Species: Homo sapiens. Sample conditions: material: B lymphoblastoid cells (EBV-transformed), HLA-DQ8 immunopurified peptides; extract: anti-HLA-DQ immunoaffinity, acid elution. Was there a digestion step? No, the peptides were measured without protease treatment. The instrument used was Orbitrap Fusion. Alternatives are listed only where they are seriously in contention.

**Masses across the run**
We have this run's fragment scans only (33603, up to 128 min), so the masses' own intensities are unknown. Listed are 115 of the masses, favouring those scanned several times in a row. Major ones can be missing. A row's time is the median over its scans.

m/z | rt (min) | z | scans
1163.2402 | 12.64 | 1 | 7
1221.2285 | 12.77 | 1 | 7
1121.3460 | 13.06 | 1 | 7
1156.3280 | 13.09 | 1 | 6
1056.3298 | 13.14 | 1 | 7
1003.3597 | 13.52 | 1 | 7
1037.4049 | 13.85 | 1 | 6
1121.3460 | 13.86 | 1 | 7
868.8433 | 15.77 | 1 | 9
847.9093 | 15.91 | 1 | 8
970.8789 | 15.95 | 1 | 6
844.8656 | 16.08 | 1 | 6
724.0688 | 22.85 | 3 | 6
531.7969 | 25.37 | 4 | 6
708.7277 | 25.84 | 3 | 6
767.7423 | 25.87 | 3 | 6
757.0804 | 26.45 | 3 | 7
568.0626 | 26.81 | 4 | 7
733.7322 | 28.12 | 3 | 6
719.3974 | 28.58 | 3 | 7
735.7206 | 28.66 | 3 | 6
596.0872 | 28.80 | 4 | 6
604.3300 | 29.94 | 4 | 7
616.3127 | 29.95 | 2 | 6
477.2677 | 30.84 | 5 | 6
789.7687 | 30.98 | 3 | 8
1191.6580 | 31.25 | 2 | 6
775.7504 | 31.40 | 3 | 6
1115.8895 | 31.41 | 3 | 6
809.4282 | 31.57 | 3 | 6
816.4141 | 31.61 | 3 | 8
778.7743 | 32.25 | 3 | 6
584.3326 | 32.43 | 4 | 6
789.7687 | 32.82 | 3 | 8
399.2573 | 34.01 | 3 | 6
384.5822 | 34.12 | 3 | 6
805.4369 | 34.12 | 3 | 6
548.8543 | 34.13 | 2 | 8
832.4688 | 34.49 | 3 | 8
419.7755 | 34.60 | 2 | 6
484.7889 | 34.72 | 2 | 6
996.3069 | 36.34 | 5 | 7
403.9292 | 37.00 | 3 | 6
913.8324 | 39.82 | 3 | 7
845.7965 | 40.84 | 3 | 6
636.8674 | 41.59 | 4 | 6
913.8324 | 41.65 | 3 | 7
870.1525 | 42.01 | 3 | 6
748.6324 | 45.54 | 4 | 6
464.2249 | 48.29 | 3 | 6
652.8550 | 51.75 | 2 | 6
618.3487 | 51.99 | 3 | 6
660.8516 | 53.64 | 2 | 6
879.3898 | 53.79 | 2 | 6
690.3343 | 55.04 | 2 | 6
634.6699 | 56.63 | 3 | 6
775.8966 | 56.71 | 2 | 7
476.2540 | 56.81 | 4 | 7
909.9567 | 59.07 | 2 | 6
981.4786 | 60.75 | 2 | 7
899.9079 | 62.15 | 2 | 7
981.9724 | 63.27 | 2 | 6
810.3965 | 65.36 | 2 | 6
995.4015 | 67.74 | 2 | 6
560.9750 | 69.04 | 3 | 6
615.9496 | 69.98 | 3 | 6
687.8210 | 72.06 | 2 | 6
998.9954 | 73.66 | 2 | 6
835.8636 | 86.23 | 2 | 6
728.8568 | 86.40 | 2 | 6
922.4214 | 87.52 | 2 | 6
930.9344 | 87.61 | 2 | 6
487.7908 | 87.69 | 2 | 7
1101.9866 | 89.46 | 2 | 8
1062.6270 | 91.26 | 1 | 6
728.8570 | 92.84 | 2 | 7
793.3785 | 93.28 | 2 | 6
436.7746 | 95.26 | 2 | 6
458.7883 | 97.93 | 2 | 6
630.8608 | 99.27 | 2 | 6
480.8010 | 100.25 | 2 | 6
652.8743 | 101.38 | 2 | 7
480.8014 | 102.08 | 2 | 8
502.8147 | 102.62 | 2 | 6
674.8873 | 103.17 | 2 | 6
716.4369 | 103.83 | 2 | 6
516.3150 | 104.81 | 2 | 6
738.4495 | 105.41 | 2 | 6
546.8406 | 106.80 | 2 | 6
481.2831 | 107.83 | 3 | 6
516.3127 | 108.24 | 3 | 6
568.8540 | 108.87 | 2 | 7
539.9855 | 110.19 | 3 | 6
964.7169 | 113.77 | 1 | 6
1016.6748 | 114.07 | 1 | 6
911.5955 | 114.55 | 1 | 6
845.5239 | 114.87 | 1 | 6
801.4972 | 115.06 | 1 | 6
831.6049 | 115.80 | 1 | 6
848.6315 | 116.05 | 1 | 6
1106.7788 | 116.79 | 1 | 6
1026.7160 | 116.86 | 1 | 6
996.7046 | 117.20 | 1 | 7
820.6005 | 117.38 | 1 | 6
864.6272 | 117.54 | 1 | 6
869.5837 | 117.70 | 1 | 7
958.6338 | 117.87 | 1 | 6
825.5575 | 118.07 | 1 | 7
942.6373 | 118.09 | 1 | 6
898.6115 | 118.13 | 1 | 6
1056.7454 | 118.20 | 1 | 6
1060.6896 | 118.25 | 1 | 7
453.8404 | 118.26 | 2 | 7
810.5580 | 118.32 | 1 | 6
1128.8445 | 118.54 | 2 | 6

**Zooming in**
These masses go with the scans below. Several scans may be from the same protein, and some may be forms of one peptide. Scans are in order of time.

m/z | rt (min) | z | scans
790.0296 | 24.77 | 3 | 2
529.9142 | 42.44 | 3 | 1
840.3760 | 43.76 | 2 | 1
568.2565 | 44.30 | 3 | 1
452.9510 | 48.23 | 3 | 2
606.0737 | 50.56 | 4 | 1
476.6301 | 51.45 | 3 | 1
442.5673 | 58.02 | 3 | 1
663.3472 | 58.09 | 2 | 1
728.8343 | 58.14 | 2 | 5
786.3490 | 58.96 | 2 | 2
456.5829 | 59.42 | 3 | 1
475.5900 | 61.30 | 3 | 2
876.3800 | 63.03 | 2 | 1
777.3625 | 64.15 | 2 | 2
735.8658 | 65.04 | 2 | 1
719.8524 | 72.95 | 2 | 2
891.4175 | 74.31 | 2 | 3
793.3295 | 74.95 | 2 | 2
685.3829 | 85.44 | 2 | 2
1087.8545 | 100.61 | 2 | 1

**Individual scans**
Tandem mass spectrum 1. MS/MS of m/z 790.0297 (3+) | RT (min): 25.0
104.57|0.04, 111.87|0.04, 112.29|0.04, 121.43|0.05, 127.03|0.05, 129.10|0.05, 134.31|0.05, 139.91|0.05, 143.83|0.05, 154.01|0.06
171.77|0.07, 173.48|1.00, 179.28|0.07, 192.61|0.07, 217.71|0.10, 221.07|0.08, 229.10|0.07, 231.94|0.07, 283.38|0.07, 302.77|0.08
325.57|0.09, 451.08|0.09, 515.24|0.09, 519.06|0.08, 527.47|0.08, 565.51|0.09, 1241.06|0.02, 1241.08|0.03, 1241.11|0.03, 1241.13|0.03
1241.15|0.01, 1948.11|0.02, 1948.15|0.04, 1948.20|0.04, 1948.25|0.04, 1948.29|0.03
Fragment annotation: no ion series assigned
Peptide call: no confident match

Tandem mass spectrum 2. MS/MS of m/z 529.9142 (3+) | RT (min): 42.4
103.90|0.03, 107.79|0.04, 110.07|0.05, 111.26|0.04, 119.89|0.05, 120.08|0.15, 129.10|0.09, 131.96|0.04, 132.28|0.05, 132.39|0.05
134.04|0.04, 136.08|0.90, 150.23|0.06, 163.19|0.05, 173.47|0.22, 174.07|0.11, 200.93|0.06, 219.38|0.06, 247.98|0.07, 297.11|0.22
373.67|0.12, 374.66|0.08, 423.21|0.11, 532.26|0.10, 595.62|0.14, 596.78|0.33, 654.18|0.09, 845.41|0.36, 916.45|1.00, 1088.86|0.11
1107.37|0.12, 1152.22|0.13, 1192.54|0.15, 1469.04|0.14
Fragment annotation: 134.04 is y1 +D | 297.11 is y2 +Y | 373.67 is b7++ | 845.41 is b8 +V | 423.21 is b8++ | 916.45 is b9 +A | 532.26 is b10++ +F | 596.78 is b11++ +E | 110.07 is Imm-H | 120.08 is Imm-F | 136.08 is Imm-Y
Peptide call: VHHGPM(ox)AVAFEVYD
Posterior probability: 99%
From: Dipeptidyl peptidase 1 (CTSC, P53634)

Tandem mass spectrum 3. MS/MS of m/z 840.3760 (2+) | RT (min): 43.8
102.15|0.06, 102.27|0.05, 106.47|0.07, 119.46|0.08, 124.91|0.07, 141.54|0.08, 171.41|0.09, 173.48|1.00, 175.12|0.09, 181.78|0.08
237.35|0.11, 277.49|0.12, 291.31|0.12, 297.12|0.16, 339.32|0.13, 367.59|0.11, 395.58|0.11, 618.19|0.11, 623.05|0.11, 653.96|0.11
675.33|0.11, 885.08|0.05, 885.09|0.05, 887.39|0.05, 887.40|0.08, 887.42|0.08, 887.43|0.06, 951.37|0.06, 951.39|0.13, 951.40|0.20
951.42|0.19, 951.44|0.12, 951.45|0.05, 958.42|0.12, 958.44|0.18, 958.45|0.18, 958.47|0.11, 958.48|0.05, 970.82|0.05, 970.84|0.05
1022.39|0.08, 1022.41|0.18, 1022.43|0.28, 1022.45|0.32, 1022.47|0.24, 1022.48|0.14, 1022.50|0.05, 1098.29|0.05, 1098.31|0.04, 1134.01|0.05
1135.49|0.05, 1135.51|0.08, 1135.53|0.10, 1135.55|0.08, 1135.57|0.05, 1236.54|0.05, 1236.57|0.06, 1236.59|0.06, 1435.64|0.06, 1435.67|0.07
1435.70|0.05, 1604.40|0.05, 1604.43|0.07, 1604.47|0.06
Fragment annotation: 175.12 is y1 +R | 675.33 is y5 | 951.40 is y7 +EM(ox) | 1022.45 is y8 +A | 1135.53 is y9 +L | 1236.59 is y10 +T | 887.42 is y7-CH4SO | 958.45 is y8-CH4SO | 297.12 is b3-H2O
Peptide call: EANETLAEM(ox)EEELR
Posterior probability: 90%
From: Vesicle transport through interaction with t-SNAREs homolog 1B (VTI1B, Q9UEU0)

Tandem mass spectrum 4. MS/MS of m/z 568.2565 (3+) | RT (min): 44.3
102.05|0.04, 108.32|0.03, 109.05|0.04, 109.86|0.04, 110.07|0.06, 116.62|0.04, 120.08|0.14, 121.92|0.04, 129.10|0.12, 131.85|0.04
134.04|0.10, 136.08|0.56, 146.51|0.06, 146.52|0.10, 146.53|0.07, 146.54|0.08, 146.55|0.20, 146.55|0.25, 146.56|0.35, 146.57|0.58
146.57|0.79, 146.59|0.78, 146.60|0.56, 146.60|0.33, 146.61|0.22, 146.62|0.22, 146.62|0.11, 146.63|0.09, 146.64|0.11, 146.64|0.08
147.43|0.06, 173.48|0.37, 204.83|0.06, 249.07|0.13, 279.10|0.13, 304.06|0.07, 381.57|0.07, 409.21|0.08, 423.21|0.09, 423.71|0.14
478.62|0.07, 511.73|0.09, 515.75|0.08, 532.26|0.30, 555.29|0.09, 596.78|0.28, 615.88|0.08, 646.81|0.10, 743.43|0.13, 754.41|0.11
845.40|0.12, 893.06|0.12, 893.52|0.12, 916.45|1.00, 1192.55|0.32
Against scan 2, this peptide measures about 115.03 Da heavier. Shared peaks include scan 2's b8, b8++, b9, b10++, b11++ and y1.
Fragment annotation: 134.04 is y1 +D | 249.07 is y2 +D | 845.40 is b8 | 423.21 is b8++ | 916.45 is b9 +A | 532.26 is b10++ +F | 1192.55 is b11 +E | 596.78 is b11++ | 102.05 is Imm-E | 110.07 is Imm-H | 120.08 is Imm-F | 136.08 is Imm-Y
Peptide call: VHHGPM(ox)AVAFEVYDD
Posterior probability: 90%
From: Dipeptidyl peptidase 1 (CTSC, P53634)

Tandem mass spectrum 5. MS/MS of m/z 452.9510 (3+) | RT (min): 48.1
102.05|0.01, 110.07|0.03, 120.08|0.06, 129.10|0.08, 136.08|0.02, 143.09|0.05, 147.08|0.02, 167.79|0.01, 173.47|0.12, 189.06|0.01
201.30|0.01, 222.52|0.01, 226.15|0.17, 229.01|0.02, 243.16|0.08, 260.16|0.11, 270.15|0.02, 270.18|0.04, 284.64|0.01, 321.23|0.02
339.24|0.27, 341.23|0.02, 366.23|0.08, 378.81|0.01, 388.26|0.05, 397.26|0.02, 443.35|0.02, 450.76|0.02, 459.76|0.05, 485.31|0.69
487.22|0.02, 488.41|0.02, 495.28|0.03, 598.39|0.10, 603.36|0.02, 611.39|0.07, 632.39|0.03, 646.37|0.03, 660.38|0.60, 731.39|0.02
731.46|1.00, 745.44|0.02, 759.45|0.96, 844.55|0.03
Fragment annotation: 147.08 is y1 +Q | 260.16 is y2 +I | 388.26 is y3 +K | 485.31 is y4 +P | 243.16 is y4++ | 598.39 is y5 +I | 341.23 is b3 +LAR | 603.36 is b5 +VY | 660.38 is b6 +G | 759.45 is b7 +V | 632.39 is a6 | 731.46 is a7 | 226.15 is internal-PK | 270.18 is internal-GVI | 339.24 is internal-IPK | 136.08 is Imm-Y
Peptide call: LARVYGVIPKIQ
Posterior probability: 99%
From: Ribonuclease T2 (RNASET2, O00584)

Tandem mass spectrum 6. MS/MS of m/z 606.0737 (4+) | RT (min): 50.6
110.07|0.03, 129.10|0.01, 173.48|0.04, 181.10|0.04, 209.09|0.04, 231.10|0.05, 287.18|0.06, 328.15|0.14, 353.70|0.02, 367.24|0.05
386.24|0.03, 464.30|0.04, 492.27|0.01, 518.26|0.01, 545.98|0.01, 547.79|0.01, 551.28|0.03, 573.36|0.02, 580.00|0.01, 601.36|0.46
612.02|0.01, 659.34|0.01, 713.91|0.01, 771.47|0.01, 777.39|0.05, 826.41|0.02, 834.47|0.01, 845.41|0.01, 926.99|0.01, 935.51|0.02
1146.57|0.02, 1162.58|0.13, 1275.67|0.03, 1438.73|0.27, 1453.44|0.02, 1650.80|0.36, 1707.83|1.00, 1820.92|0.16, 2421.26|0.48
Fragment annotation: 353.70 is y5++ | 1162.58 is y9 | 1275.67 is y10 +I | 1438.73 is y11 +Y | 777.39 is y12++ +D | 1650.80 is y13 +P | 1707.83 is y14 +G | 1820.92 is y15 +I | 367.24 is b3 +RPI | 464.30 is b4 +P | 601.36 is b5 +H | 771.47 is b7 +IG | 386.24 is b7++ | 492.27 is b9++ +PD | 845.41 is y14-H2O++ | 573.36 is a5 | 2421.26 is p | 231.10 is internal-TE | 328.15 is internal-PTE | 110.07 is Imm-H
Peptide call: RPIPHIGPDYIPTEEERRVF
Posterior probability: 99%
From: OCIA domain-containing protein 1 (OCIAD1, Q9NX40)

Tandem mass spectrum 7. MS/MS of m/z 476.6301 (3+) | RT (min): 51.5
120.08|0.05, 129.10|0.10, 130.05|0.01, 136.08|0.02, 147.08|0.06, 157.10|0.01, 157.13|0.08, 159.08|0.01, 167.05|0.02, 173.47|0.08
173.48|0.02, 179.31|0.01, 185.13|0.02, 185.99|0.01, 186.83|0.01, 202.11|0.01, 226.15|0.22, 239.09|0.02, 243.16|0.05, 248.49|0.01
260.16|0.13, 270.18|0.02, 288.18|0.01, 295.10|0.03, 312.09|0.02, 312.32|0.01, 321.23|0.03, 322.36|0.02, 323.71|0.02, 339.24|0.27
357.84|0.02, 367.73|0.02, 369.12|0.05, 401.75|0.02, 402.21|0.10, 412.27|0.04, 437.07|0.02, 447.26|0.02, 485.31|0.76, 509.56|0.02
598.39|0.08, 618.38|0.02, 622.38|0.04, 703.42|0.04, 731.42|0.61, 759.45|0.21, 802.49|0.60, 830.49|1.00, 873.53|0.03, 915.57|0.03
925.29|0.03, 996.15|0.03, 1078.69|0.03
Compared with scan 5, the neutral mass is about 71.04 Da heavier. The peaks in common include scan 5's y1, y2, y4, y4++ and y5. Shifted by that mass: that scan's b3 to 412.27 (b4 here), b6 to 731.42 (b7 here), b7 to 830.49 (b8 here).
Fragment annotation: 147.08 is y1 +Q | 260.16 is y2 +I | 485.31 is y4 +PK | 243.16 is y4++ | 598.39 is y5 +I | 622.38 is y11++ | 185.13 is b2 +AL | 412.27 is b4 +AR | 731.42 is b7 +VYG | 830.49 is b8 +V | 130.05 is y1-NH3 | 157.13 is a2 | 703.42 is a7 | 802.49 is a8 | 129.10 is internal-GV-CO | 157.10 is internal-GV | 226.15 is internal-PK | 270.18 is internal-GVI | 339.24 is internal-IPK | 136.08 is Imm-Y
Peptide call: ALARVYGVIPKIQ
Posterior probability: 99%
From: Ribonuclease T2 (RNASET2, O00584)

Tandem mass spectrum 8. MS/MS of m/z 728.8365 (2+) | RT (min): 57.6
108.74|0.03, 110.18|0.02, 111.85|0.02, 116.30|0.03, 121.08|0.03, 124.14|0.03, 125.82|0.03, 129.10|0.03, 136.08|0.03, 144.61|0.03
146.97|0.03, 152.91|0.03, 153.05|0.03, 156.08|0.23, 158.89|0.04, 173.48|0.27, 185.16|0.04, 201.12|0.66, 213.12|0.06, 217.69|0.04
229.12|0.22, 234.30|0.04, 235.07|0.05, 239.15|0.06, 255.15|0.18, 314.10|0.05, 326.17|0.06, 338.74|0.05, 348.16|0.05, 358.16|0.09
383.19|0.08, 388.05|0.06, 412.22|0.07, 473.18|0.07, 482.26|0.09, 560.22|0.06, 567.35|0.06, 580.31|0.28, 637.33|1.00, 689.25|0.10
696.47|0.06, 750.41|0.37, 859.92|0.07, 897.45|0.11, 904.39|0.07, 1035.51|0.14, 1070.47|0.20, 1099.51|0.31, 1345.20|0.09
Fragment annotation: 156.08 is y1 +H | 255.15 is y2 +V | 580.31 is y5 +PEV | 637.33 is y6 +G | 750.41 is y7 +I | 897.45 is y8 +M(ox) | 1099.51 is y10 +DS | 229.12 is b2 +DL | 358.16 is b3 +E | 473.18 is b4 +D | 560.22 is b5 +S | 1035.51 is y10-CH4SO | 689.25 is b6-H2O | 201.12 is a2 | 235.07 is internal-SM(ox) | 326.17 is internal-PEV | 348.16 is internal-SM(ox)I | 383.19 is internal-GPEV
Peptide call: DLEDSM(ox)IGPEVVH
Posterior probability: 99%
From: Syndecan-4 (SDC4, P31431)

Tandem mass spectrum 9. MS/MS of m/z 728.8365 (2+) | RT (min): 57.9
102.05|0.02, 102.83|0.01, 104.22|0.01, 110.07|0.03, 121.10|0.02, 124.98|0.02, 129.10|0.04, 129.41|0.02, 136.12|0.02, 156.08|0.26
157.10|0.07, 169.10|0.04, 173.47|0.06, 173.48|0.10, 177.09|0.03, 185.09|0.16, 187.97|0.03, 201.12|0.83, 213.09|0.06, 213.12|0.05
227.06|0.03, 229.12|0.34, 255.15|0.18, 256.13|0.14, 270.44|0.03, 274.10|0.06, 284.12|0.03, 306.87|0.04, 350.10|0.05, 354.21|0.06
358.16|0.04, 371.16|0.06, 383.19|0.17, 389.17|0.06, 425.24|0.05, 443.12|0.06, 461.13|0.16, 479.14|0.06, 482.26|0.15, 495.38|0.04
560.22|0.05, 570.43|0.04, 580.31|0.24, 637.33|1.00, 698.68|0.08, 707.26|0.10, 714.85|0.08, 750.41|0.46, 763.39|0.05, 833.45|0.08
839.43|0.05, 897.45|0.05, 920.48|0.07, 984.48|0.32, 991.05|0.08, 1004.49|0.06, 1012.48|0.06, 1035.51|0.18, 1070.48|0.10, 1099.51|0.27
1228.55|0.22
The same precursor as scan 8 and at about the same time. Recurring here: scan 8's b5, y1, y2, y5, y6, y7, y8 and y10.
Fragment annotation: 156.08 is y1 +H | 255.15 is y2 +V | 354.21 is y3 +V | 580.31 is y5 +PE | 637.33 is y6 +G | 750.41 is y7 +I | 897.45 is y8 +M(ox) | 984.48 is y9 +S | 1099.51 is y10 +D | 1228.55 is y11 +E | 229.12 is b2 +DL | 358.16 is b3 +E | 560.22 is b5 +DS | 707.26 is b6 +M(ox) | 833.45 is y8-CH4SO | 920.48 is y9-CH4SO | 1035.51 is y10-CH4SO | 201.12 is a2 | 284.12 is internal-GPE | 350.10 is internal-DSM(ox) | 383.19 is internal-GPEV | 425.24 is internal-PEVV | 479.14 is internal-EDSM(ox) | 102.05 is Imm-E | 110.07 is Imm-H
Peptide call: DLEDSM(ox)IGPEVVH
Posterior probability: 99%
From: Syndecan-4 (SDC4, P31431)

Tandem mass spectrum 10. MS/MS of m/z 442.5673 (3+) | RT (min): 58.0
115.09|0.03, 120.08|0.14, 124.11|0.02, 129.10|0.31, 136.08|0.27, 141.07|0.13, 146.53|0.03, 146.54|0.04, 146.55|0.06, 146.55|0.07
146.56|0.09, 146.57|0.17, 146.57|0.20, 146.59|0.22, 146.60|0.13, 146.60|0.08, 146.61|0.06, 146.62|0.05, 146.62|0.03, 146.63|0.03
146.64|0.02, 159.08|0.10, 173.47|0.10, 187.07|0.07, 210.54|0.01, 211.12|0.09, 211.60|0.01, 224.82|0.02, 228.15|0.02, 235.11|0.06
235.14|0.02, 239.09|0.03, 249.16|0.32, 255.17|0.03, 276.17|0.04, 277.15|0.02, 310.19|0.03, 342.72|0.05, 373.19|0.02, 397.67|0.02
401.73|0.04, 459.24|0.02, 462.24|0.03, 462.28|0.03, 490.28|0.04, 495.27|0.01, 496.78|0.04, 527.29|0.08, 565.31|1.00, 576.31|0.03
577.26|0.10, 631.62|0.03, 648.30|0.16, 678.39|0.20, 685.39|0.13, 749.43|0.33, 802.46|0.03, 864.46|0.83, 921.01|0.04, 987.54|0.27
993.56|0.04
Fragment annotation: 565.31 is y5 | 678.39 is y6 +L | 749.43 is y7 +A | 864.46 is y8 +D | 496.78 is y9++ +K | 187.07 is b2 +AD | 462.24 is b4 +FK | 577.26 is b5 +D | 648.30 is b6 +A | 159.08 is a2 | 228.15 is internal-AR | 276.17 is internal-FK | 490.28 is internal-ARVY | 120.08 is Imm-F | 136.08 is Imm-Y
Peptide call: ADFKDALARVYG
Posterior probability: 99%
From: Ribonuclease T2 (RNASET2, O00584)

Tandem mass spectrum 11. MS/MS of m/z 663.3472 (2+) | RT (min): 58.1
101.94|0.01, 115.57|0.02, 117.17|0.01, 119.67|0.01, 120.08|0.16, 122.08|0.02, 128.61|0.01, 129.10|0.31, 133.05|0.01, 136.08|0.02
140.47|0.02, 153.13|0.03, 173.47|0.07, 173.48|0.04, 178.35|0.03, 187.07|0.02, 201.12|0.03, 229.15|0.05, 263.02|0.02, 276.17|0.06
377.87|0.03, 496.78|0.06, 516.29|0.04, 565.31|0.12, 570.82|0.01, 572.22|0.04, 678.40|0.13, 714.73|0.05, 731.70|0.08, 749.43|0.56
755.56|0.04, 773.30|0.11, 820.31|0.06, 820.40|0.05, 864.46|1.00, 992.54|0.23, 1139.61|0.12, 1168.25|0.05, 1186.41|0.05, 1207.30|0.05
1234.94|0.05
Same neutral mass as scan 10, in a different charge state and at about the same time. The peaks in common include scan 10's b2, y5, y6, y7, y8 and y9++.
Fragment annotation: 565.31 is y5 | 678.40 is y6 +L | 749.43 is y7 +A | 864.46 is y8 +D | 992.54 is y9 +K | 496.78 is y9++ | 1139.61 is y10 +F | 187.07 is b2 +AD | 276.17 is internal-FK | 120.08 is Imm-F | 136.08 is Imm-Y
Peptide call: ADFKDALARVYG
Posterior probability: 99%
From: Ribonuclease T2 (RNASET2, O00584)

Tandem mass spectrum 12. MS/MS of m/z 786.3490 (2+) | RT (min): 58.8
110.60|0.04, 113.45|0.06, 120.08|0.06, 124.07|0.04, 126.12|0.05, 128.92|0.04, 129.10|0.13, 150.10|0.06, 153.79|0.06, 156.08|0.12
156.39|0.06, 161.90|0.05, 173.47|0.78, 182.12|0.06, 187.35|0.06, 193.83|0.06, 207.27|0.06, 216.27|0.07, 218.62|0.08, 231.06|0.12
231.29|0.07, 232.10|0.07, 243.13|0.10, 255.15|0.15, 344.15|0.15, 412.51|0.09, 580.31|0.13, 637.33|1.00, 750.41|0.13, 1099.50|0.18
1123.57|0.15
Compared with scan 8, the neutral mass is about 115.03 Da heavier. The peaks in common include that scan's y1, y2, y5, y6, y7 and y10. Shifted by that mass: that scan's b2 to 344.15 (b3 here).
Fragment annotation: 156.08 is y1 +H | 255.15 is y2 +V | 580.31 is y5 +PEV | 637.33 is y6 +G | 750.41 is y7 +I | 1099.50 is y10 +DSM(ox) | 231.06 is b2 +DD | 344.15 is b3 +L | 243.13 is internal-LE
Peptide call: DDLEDSM(ox)IGPEVVH
Posterior probability: 99%
From: Syndecan-4 (SDC4, P31431)

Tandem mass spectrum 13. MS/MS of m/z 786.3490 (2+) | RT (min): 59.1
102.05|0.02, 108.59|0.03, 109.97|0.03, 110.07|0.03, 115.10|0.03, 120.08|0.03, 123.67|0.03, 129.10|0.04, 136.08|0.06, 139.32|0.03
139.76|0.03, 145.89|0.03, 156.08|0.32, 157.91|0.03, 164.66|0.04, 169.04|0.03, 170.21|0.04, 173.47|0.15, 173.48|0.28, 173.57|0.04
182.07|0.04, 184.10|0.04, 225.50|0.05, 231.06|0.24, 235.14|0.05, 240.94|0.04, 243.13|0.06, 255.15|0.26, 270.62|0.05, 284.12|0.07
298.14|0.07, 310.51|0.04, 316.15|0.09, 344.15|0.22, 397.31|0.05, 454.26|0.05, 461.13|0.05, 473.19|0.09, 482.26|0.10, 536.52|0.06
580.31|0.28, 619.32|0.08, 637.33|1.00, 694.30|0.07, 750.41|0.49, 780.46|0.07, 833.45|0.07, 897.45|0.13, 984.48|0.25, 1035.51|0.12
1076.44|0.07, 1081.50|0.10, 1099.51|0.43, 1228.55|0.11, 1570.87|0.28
Same precursor as scan 12 and at about the same time. Shared peaks include scan 12's b2, b3, y1, y2, y5, y6, y7 and y10.
Fragment annotation: 156.08 is y1 +H | 255.15 is y2 +V | 580.31 is y5 +PEV | 637.33 is y6 +G | 750.41 is y7 +I | 897.45 is y8 +M(ox) | 984.48 is y9 +S | 1099.51 is y10 +D | 1228.55 is y11 +E | 231.06 is b2 +DD | 344.15 is b3 +L | 473.19 is b4 +E | 619.32 is y6-H2O | 833.45 is y8-CH4SO | 1035.51 is y10-CH4SO | 1081.50 is y10-H2O | 316.15 is a3 | 243.13 is internal-LE | 284.12 is internal-GPE | 102.05 is Imm-E | 110.07 is Imm-H
Peptide call: DDLEDSM(ox)IGPEVVH
Posterior probability: 99%
From: Syndecan-4 (SDC4, P31431)

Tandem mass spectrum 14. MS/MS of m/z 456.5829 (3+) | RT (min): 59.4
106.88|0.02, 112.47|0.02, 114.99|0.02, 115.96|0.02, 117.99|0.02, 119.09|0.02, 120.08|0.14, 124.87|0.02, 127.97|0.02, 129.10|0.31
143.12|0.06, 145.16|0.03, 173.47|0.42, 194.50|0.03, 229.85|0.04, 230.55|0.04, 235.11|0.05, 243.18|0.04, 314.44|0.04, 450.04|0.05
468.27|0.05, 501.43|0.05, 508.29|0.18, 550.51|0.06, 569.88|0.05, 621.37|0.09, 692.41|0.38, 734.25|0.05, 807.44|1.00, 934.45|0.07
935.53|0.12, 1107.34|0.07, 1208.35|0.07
Fragment annotation: 508.29 is y4 | 621.37 is y5 +L | 692.41 is y6 +A | 807.44 is y7 +D | 935.53 is y8 +K | 468.27 is y8++ | 143.12 is a2 | 120.08 is Imm-F
Peptide call: VADFKDALARVY
Posterior probability: 90%
From: Ribonuclease T2 (RNASET2, O00584)

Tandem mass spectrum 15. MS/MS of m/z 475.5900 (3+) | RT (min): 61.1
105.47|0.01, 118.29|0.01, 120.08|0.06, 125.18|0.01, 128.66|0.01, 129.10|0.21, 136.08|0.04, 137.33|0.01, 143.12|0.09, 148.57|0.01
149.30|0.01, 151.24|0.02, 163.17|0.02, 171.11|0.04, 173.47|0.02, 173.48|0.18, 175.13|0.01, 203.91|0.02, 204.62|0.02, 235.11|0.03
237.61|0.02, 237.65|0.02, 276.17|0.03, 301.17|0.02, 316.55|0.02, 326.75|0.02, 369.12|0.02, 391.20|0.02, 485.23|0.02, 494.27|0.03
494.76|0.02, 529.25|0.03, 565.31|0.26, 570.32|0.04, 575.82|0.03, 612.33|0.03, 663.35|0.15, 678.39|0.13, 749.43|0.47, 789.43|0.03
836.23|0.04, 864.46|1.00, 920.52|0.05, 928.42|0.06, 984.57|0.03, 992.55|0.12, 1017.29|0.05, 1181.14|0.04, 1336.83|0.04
Relative to scan 14, this peptide measures about 57.02 Da heavier. Shifted by that mass: that scan's y4 to 565.31 (y5 here), y5 to 678.39 (y6 here), y6 to 749.43 (y7 here), y7 to 864.46 (y8 here), y8 to 992.55 (y9 here).
Fragment annotation: 494.27 is y4 | 565.31 is y5 +A | 678.39 is y6 +L | 749.43 is y7 +A | 864.46 is y8 +D | 992.55 is y9 +K | 570.32 is y10++ +F | 663.35 is y12++ +AD | 171.11 is b2 +VA | 143.12 is a2 | 276.17 is internal-FK | 391.20 is internal-DFK | 120.08 is Imm-F | 136.08 is Imm-Y
Peptide call: VADFKDALARVYG
Posterior probability: 99%
From: Ribonuclease T2 (RNASET2, O00584)

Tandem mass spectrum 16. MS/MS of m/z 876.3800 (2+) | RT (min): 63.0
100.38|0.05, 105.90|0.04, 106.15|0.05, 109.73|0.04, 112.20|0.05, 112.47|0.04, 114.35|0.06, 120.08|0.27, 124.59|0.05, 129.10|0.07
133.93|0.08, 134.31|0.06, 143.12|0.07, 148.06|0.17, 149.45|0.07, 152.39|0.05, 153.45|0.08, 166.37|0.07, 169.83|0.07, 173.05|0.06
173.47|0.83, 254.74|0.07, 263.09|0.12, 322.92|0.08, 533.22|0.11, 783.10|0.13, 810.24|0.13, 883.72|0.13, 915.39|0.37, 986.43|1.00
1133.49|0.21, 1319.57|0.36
Fragment annotation: 148.06 is y1 +E | 263.09 is y2 +D | 915.39 is b9 | 986.43 is b10 +A | 1133.49 is b11 +F | 1319.57 is b13 +EG | 173.05 is internal-GD | 120.08 is Imm-F
Peptide call: SASDVHGNFAFEGIGDE
Posterior probability: 90%
From: Sorting nexin-17 (SNX17, Q15036)

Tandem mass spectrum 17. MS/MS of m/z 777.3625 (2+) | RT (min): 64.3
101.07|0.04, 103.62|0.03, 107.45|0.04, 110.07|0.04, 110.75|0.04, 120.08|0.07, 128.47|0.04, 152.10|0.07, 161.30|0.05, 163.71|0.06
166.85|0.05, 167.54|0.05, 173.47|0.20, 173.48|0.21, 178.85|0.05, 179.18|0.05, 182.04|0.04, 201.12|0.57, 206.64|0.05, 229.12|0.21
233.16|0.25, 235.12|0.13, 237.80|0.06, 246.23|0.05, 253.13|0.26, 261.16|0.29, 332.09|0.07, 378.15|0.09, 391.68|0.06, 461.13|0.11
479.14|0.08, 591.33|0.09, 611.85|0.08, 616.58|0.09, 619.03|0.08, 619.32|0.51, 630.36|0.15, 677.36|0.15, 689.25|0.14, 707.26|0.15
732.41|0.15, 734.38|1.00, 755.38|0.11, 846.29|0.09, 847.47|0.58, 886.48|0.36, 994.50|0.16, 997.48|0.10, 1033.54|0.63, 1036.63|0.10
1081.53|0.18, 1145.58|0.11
Compared with scan 8, this peptide measures about 97.05 Da heavier. The peaks in common include that scan's b2. Shifted by that mass: that scan's y1 to 253.13 (y2 here), y5 to 677.36 (y6 here), y6 to 734.38 (y7 here), y7 to 847.47 (y8 here), y8 to 994.50 (y9 here).
Fragment annotation: 253.13 is y2 +HP | 677.36 is y6 | 734.38 is y7 +G | 847.47 is y8 +I | 994.50 is y9 +M(ox) | 1081.53 is y10 +S | 229.12 is b2 +DL | 707.26 is b6 | 235.12 is y2-H2O | 689.25 is b6-H2O | 201.12 is a2 | 110.07 is Imm-H
Peptide call: DLEDSM(ox)IGPEVVHP
Posterior probability: 99%
From: Syndecan-4 (SDC4, P31431)

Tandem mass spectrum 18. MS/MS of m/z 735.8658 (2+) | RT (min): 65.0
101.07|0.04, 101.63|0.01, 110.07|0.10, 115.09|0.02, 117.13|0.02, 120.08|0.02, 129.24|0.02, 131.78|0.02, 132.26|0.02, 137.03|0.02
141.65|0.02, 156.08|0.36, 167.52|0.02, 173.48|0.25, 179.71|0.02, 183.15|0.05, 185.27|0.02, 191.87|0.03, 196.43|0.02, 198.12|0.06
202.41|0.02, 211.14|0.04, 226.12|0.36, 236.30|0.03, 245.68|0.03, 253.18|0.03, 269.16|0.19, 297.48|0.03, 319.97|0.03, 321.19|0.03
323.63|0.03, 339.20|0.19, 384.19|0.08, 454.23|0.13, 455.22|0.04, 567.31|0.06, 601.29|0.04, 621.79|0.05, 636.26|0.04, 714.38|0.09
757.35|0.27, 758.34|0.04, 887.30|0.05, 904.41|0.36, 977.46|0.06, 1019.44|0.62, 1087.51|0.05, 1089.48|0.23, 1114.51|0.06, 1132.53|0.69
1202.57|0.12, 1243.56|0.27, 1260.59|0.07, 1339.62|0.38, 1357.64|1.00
Fragment annotation: 757.35 is y7 | 904.41 is y8 +F | 1132.53 is y10 +DI | 1260.59 is y11 +Q | 1357.64 is y12 +P | 211.14 is b2 +IP | 339.20 is b3 +Q | 454.23 is b4 +D | 567.31 is b5 +I | 714.38 is b6 +F | 1339.62 is b12 | 1114.51 is y10-H2O | 1243.56 is y11-NH3 | 621.79 is y11-H2O++ | 321.19 is b3-H2O | 183.15 is a2 | 198.12 is internal-PQ-CO | 226.12 is internal-PQ | 601.29 is internal-PQDIF | 101.07 is Imm-Q | 110.07 is Imm-H | 120.08 is Imm-F
Peptide call: IPQDIFSHDTQGL
Posterior probability: 75%

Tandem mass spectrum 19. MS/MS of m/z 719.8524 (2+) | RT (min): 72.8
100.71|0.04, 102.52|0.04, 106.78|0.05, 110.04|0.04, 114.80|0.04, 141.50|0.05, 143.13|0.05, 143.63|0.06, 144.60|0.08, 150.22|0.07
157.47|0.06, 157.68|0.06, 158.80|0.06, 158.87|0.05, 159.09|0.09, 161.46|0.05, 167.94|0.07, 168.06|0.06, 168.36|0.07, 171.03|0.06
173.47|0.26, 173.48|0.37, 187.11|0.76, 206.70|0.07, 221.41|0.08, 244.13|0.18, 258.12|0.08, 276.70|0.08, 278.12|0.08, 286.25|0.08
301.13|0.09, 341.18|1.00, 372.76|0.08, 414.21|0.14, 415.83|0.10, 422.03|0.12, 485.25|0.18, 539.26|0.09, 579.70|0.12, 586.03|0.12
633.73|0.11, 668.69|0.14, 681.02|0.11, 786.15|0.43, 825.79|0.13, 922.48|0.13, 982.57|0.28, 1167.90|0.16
Fragment annotation: 187.11 is y2 +PA | 244.13 is y3 +G | 341.18 is y4 +P | 414.21 is b3 +LNW | 485.25 is b4 +A | 159.09 is Imm-W
Peptide call: LNWAVAAGAEDPGPA
Posterior probability: 90%
From: Adhesion G protein-coupled receptor E5 (ADGRE5, P48960)

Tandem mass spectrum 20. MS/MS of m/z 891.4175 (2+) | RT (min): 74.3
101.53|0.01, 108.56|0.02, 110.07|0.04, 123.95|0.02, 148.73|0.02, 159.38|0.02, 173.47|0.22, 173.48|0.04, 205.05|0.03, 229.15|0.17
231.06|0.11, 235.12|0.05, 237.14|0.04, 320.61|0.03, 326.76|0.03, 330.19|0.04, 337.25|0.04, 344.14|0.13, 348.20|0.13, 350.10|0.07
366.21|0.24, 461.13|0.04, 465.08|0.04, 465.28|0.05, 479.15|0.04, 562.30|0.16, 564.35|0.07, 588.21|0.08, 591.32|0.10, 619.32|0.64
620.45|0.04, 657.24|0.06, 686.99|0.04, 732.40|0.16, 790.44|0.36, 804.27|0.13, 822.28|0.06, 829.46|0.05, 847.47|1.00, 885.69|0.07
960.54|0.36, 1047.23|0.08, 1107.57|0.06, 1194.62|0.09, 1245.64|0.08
Compared with scan 12, this peptide measures about 210.14 Da heavier. Shared peaks include scan 12's b2 and b3. Moved by the same mass: that scan's y1 to 366.21 (y3 here), y2 to 465.28 (y4 here), y5 to 790.44 (y7 here), y6 to 847.47 (y8 here), y7 to 960.54 (y9 here).
Fragment annotation: 229.15 is y2 +PL | 366.21 is y3 +H | 465.28 is y4 +V | 564.35 is y5 +V | 790.44 is y7 +PE | 847.47 is y8 +G | 960.54 is y9 +I | 1194.62 is y11 +SM(ox) | 231.06 is b2 +DD | 344.14 is b3 +L | 588.21 is b5 +ED | 822.28 is b7 +SM(ox) | 348.20 is y3-H2O | 829.46 is y8-H2O | 1245.64 is y12-CH4SO | 657.24 is b6-H2O | 804.27 is b7-H2O | 235.12 is internal-HP | 237.14 is internal-VH | 350.10 is internal-DSM(ox) | 479.15 is internal-EDSM(ox) | 562.30 is internal-PEVVH | 110.07 is Imm-H
Peptide call: DDLEDSM(ox)IGPEVVHPL
Posterior probability: 99%
From: Syndecan-4 (SDC4, P31431)

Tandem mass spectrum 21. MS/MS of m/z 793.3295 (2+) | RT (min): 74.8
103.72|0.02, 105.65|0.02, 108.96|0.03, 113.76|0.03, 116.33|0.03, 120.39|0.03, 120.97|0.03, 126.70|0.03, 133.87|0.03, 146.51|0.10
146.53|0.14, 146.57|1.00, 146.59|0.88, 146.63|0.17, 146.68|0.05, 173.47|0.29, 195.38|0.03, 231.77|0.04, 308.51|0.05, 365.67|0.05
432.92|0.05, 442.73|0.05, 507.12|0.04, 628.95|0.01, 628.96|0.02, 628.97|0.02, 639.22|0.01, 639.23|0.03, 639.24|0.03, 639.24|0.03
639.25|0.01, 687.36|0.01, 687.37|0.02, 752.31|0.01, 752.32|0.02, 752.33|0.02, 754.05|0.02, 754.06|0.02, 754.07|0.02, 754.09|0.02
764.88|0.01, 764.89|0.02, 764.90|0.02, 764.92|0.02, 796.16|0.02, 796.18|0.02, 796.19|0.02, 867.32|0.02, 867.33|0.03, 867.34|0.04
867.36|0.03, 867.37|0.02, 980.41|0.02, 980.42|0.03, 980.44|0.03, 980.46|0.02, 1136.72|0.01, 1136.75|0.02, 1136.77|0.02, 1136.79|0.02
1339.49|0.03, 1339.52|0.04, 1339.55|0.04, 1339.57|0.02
Fragment annotation: 639.24 is b6 | 752.32 is b7 +I | 867.34 is b8 +D | 980.44 is b9 +I | 1339.52 is b12 +EDD
Peptide call: GHDDDVIDIEDDLD
Posterior probability: 90%
From: Calnexin (CANX, P27824)

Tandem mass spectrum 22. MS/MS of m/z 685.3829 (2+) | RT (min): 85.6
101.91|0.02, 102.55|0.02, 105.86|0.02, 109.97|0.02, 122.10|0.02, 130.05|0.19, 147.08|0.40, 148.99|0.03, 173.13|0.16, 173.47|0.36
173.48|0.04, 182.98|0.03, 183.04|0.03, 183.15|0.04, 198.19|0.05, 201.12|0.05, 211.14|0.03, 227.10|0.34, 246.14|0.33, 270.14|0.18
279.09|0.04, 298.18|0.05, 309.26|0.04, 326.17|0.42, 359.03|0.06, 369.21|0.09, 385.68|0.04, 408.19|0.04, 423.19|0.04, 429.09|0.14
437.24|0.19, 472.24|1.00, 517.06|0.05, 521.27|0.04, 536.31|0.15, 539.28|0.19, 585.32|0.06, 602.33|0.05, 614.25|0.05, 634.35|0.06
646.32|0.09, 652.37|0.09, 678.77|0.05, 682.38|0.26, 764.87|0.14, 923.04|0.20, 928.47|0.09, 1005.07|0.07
Fragment annotation: 147.08 is y1 +Q | 246.14 is y2 +V | 472.24 is y4 +PE | 585.32 is y5 +L | 682.38 is y6 +P | 201.12 is b2 +SL | 130.05 is y1-NH3 | 270.14 is b3-H2O | 369.21 is b4-H2O | 173.13 is a2 | 183.15 is internal-LP-CO | 211.14 is internal-LP | 227.10 is internal-PE | 326.17 is internal-PEV | 437.24 is internal-PLPE | 536.31 is internal-PLPEV
Peptide call: SLSVSTLPLPEVQ
Posterior probability: 99%
From: Cytokine receptor common subunit gamma (IL2RG, P31785)

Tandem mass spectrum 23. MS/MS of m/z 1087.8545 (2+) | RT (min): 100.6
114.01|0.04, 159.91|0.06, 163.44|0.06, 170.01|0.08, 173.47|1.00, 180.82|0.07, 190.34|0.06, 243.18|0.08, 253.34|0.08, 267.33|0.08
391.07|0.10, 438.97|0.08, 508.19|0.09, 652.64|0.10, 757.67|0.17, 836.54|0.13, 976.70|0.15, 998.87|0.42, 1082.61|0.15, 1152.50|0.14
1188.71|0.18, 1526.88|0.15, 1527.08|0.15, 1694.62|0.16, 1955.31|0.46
Fragment annotation: no ion series assigned
Peptide call: not identified

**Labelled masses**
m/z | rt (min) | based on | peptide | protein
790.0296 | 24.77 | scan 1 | not assigned | -
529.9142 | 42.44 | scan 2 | VHHGPM(ox)AVAFEVYD | CTSC
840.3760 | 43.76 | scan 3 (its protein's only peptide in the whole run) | EANETLAEM(ox)EEELR | VTI1B (rests on one peptide)
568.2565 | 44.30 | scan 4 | VHHGPM(ox)AVAFEVYDD | CTSC
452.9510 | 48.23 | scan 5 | LARVYGVIPKIQ | RNASET2
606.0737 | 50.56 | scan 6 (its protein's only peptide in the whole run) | RPIPHIGPDYIPTEEERRVF | OCIAD1 (rests on one peptide)
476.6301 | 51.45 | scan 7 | ALARVYGVIPKIQ | RNASET2
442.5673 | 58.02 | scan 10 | ADFKDALARVYG | RNASET2
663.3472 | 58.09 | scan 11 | ADFKDALARVYG | RNASET2
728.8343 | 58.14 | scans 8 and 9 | DLEDSM(ox)IGPEVVH | SDC4
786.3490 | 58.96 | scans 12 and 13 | DDLEDSM(ox)IGPEVVH | SDC4
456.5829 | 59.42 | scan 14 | VADFKDALARVY | RNASET2
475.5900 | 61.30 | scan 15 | VADFKDALARVYG | RNASET2
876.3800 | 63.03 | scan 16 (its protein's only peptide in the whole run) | SASDVHGNFAFEGIGDE | SNX17 (rests on one peptide)
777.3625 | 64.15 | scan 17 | DLEDSM(ox)IGPEVVHP | SDC4
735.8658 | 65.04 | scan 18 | IPQDIFSHDTQGL (uncertain) | -
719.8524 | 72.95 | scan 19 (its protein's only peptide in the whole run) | LNWAVAAGAEDPGPA | ADGRE5 (rests on one peptide)
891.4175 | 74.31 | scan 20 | DDLEDSM(ox)IGPEVVHPL | SDC4
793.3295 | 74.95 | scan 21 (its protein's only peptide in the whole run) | GHDDDVIDIEDDLD | CANX (rests on one peptide)
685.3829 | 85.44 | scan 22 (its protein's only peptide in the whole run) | SLSVSTLPLPEVQ | IL2RG (rests on one peptide)
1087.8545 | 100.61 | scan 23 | not assigned | -

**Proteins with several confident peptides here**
- Scans 2 and 4: 2 peptides of Dipeptidyl peptidase 1 (CTSC, P53634). These scans cover residues 365-379 of its 463 residues.
- Scans 5, 7, 10, 11, 14 and 15: 5 peptides of Ribonuclease T2 (RNASET2, O00584). These scans cover residues 165-183 of its 256 residues.
- Scans 8, 9, 12, 13, 17 and 20: 4 peptides of Syndecan-4 (SDC4, P31431). These scans cover residues 67-82 of its 198 residues.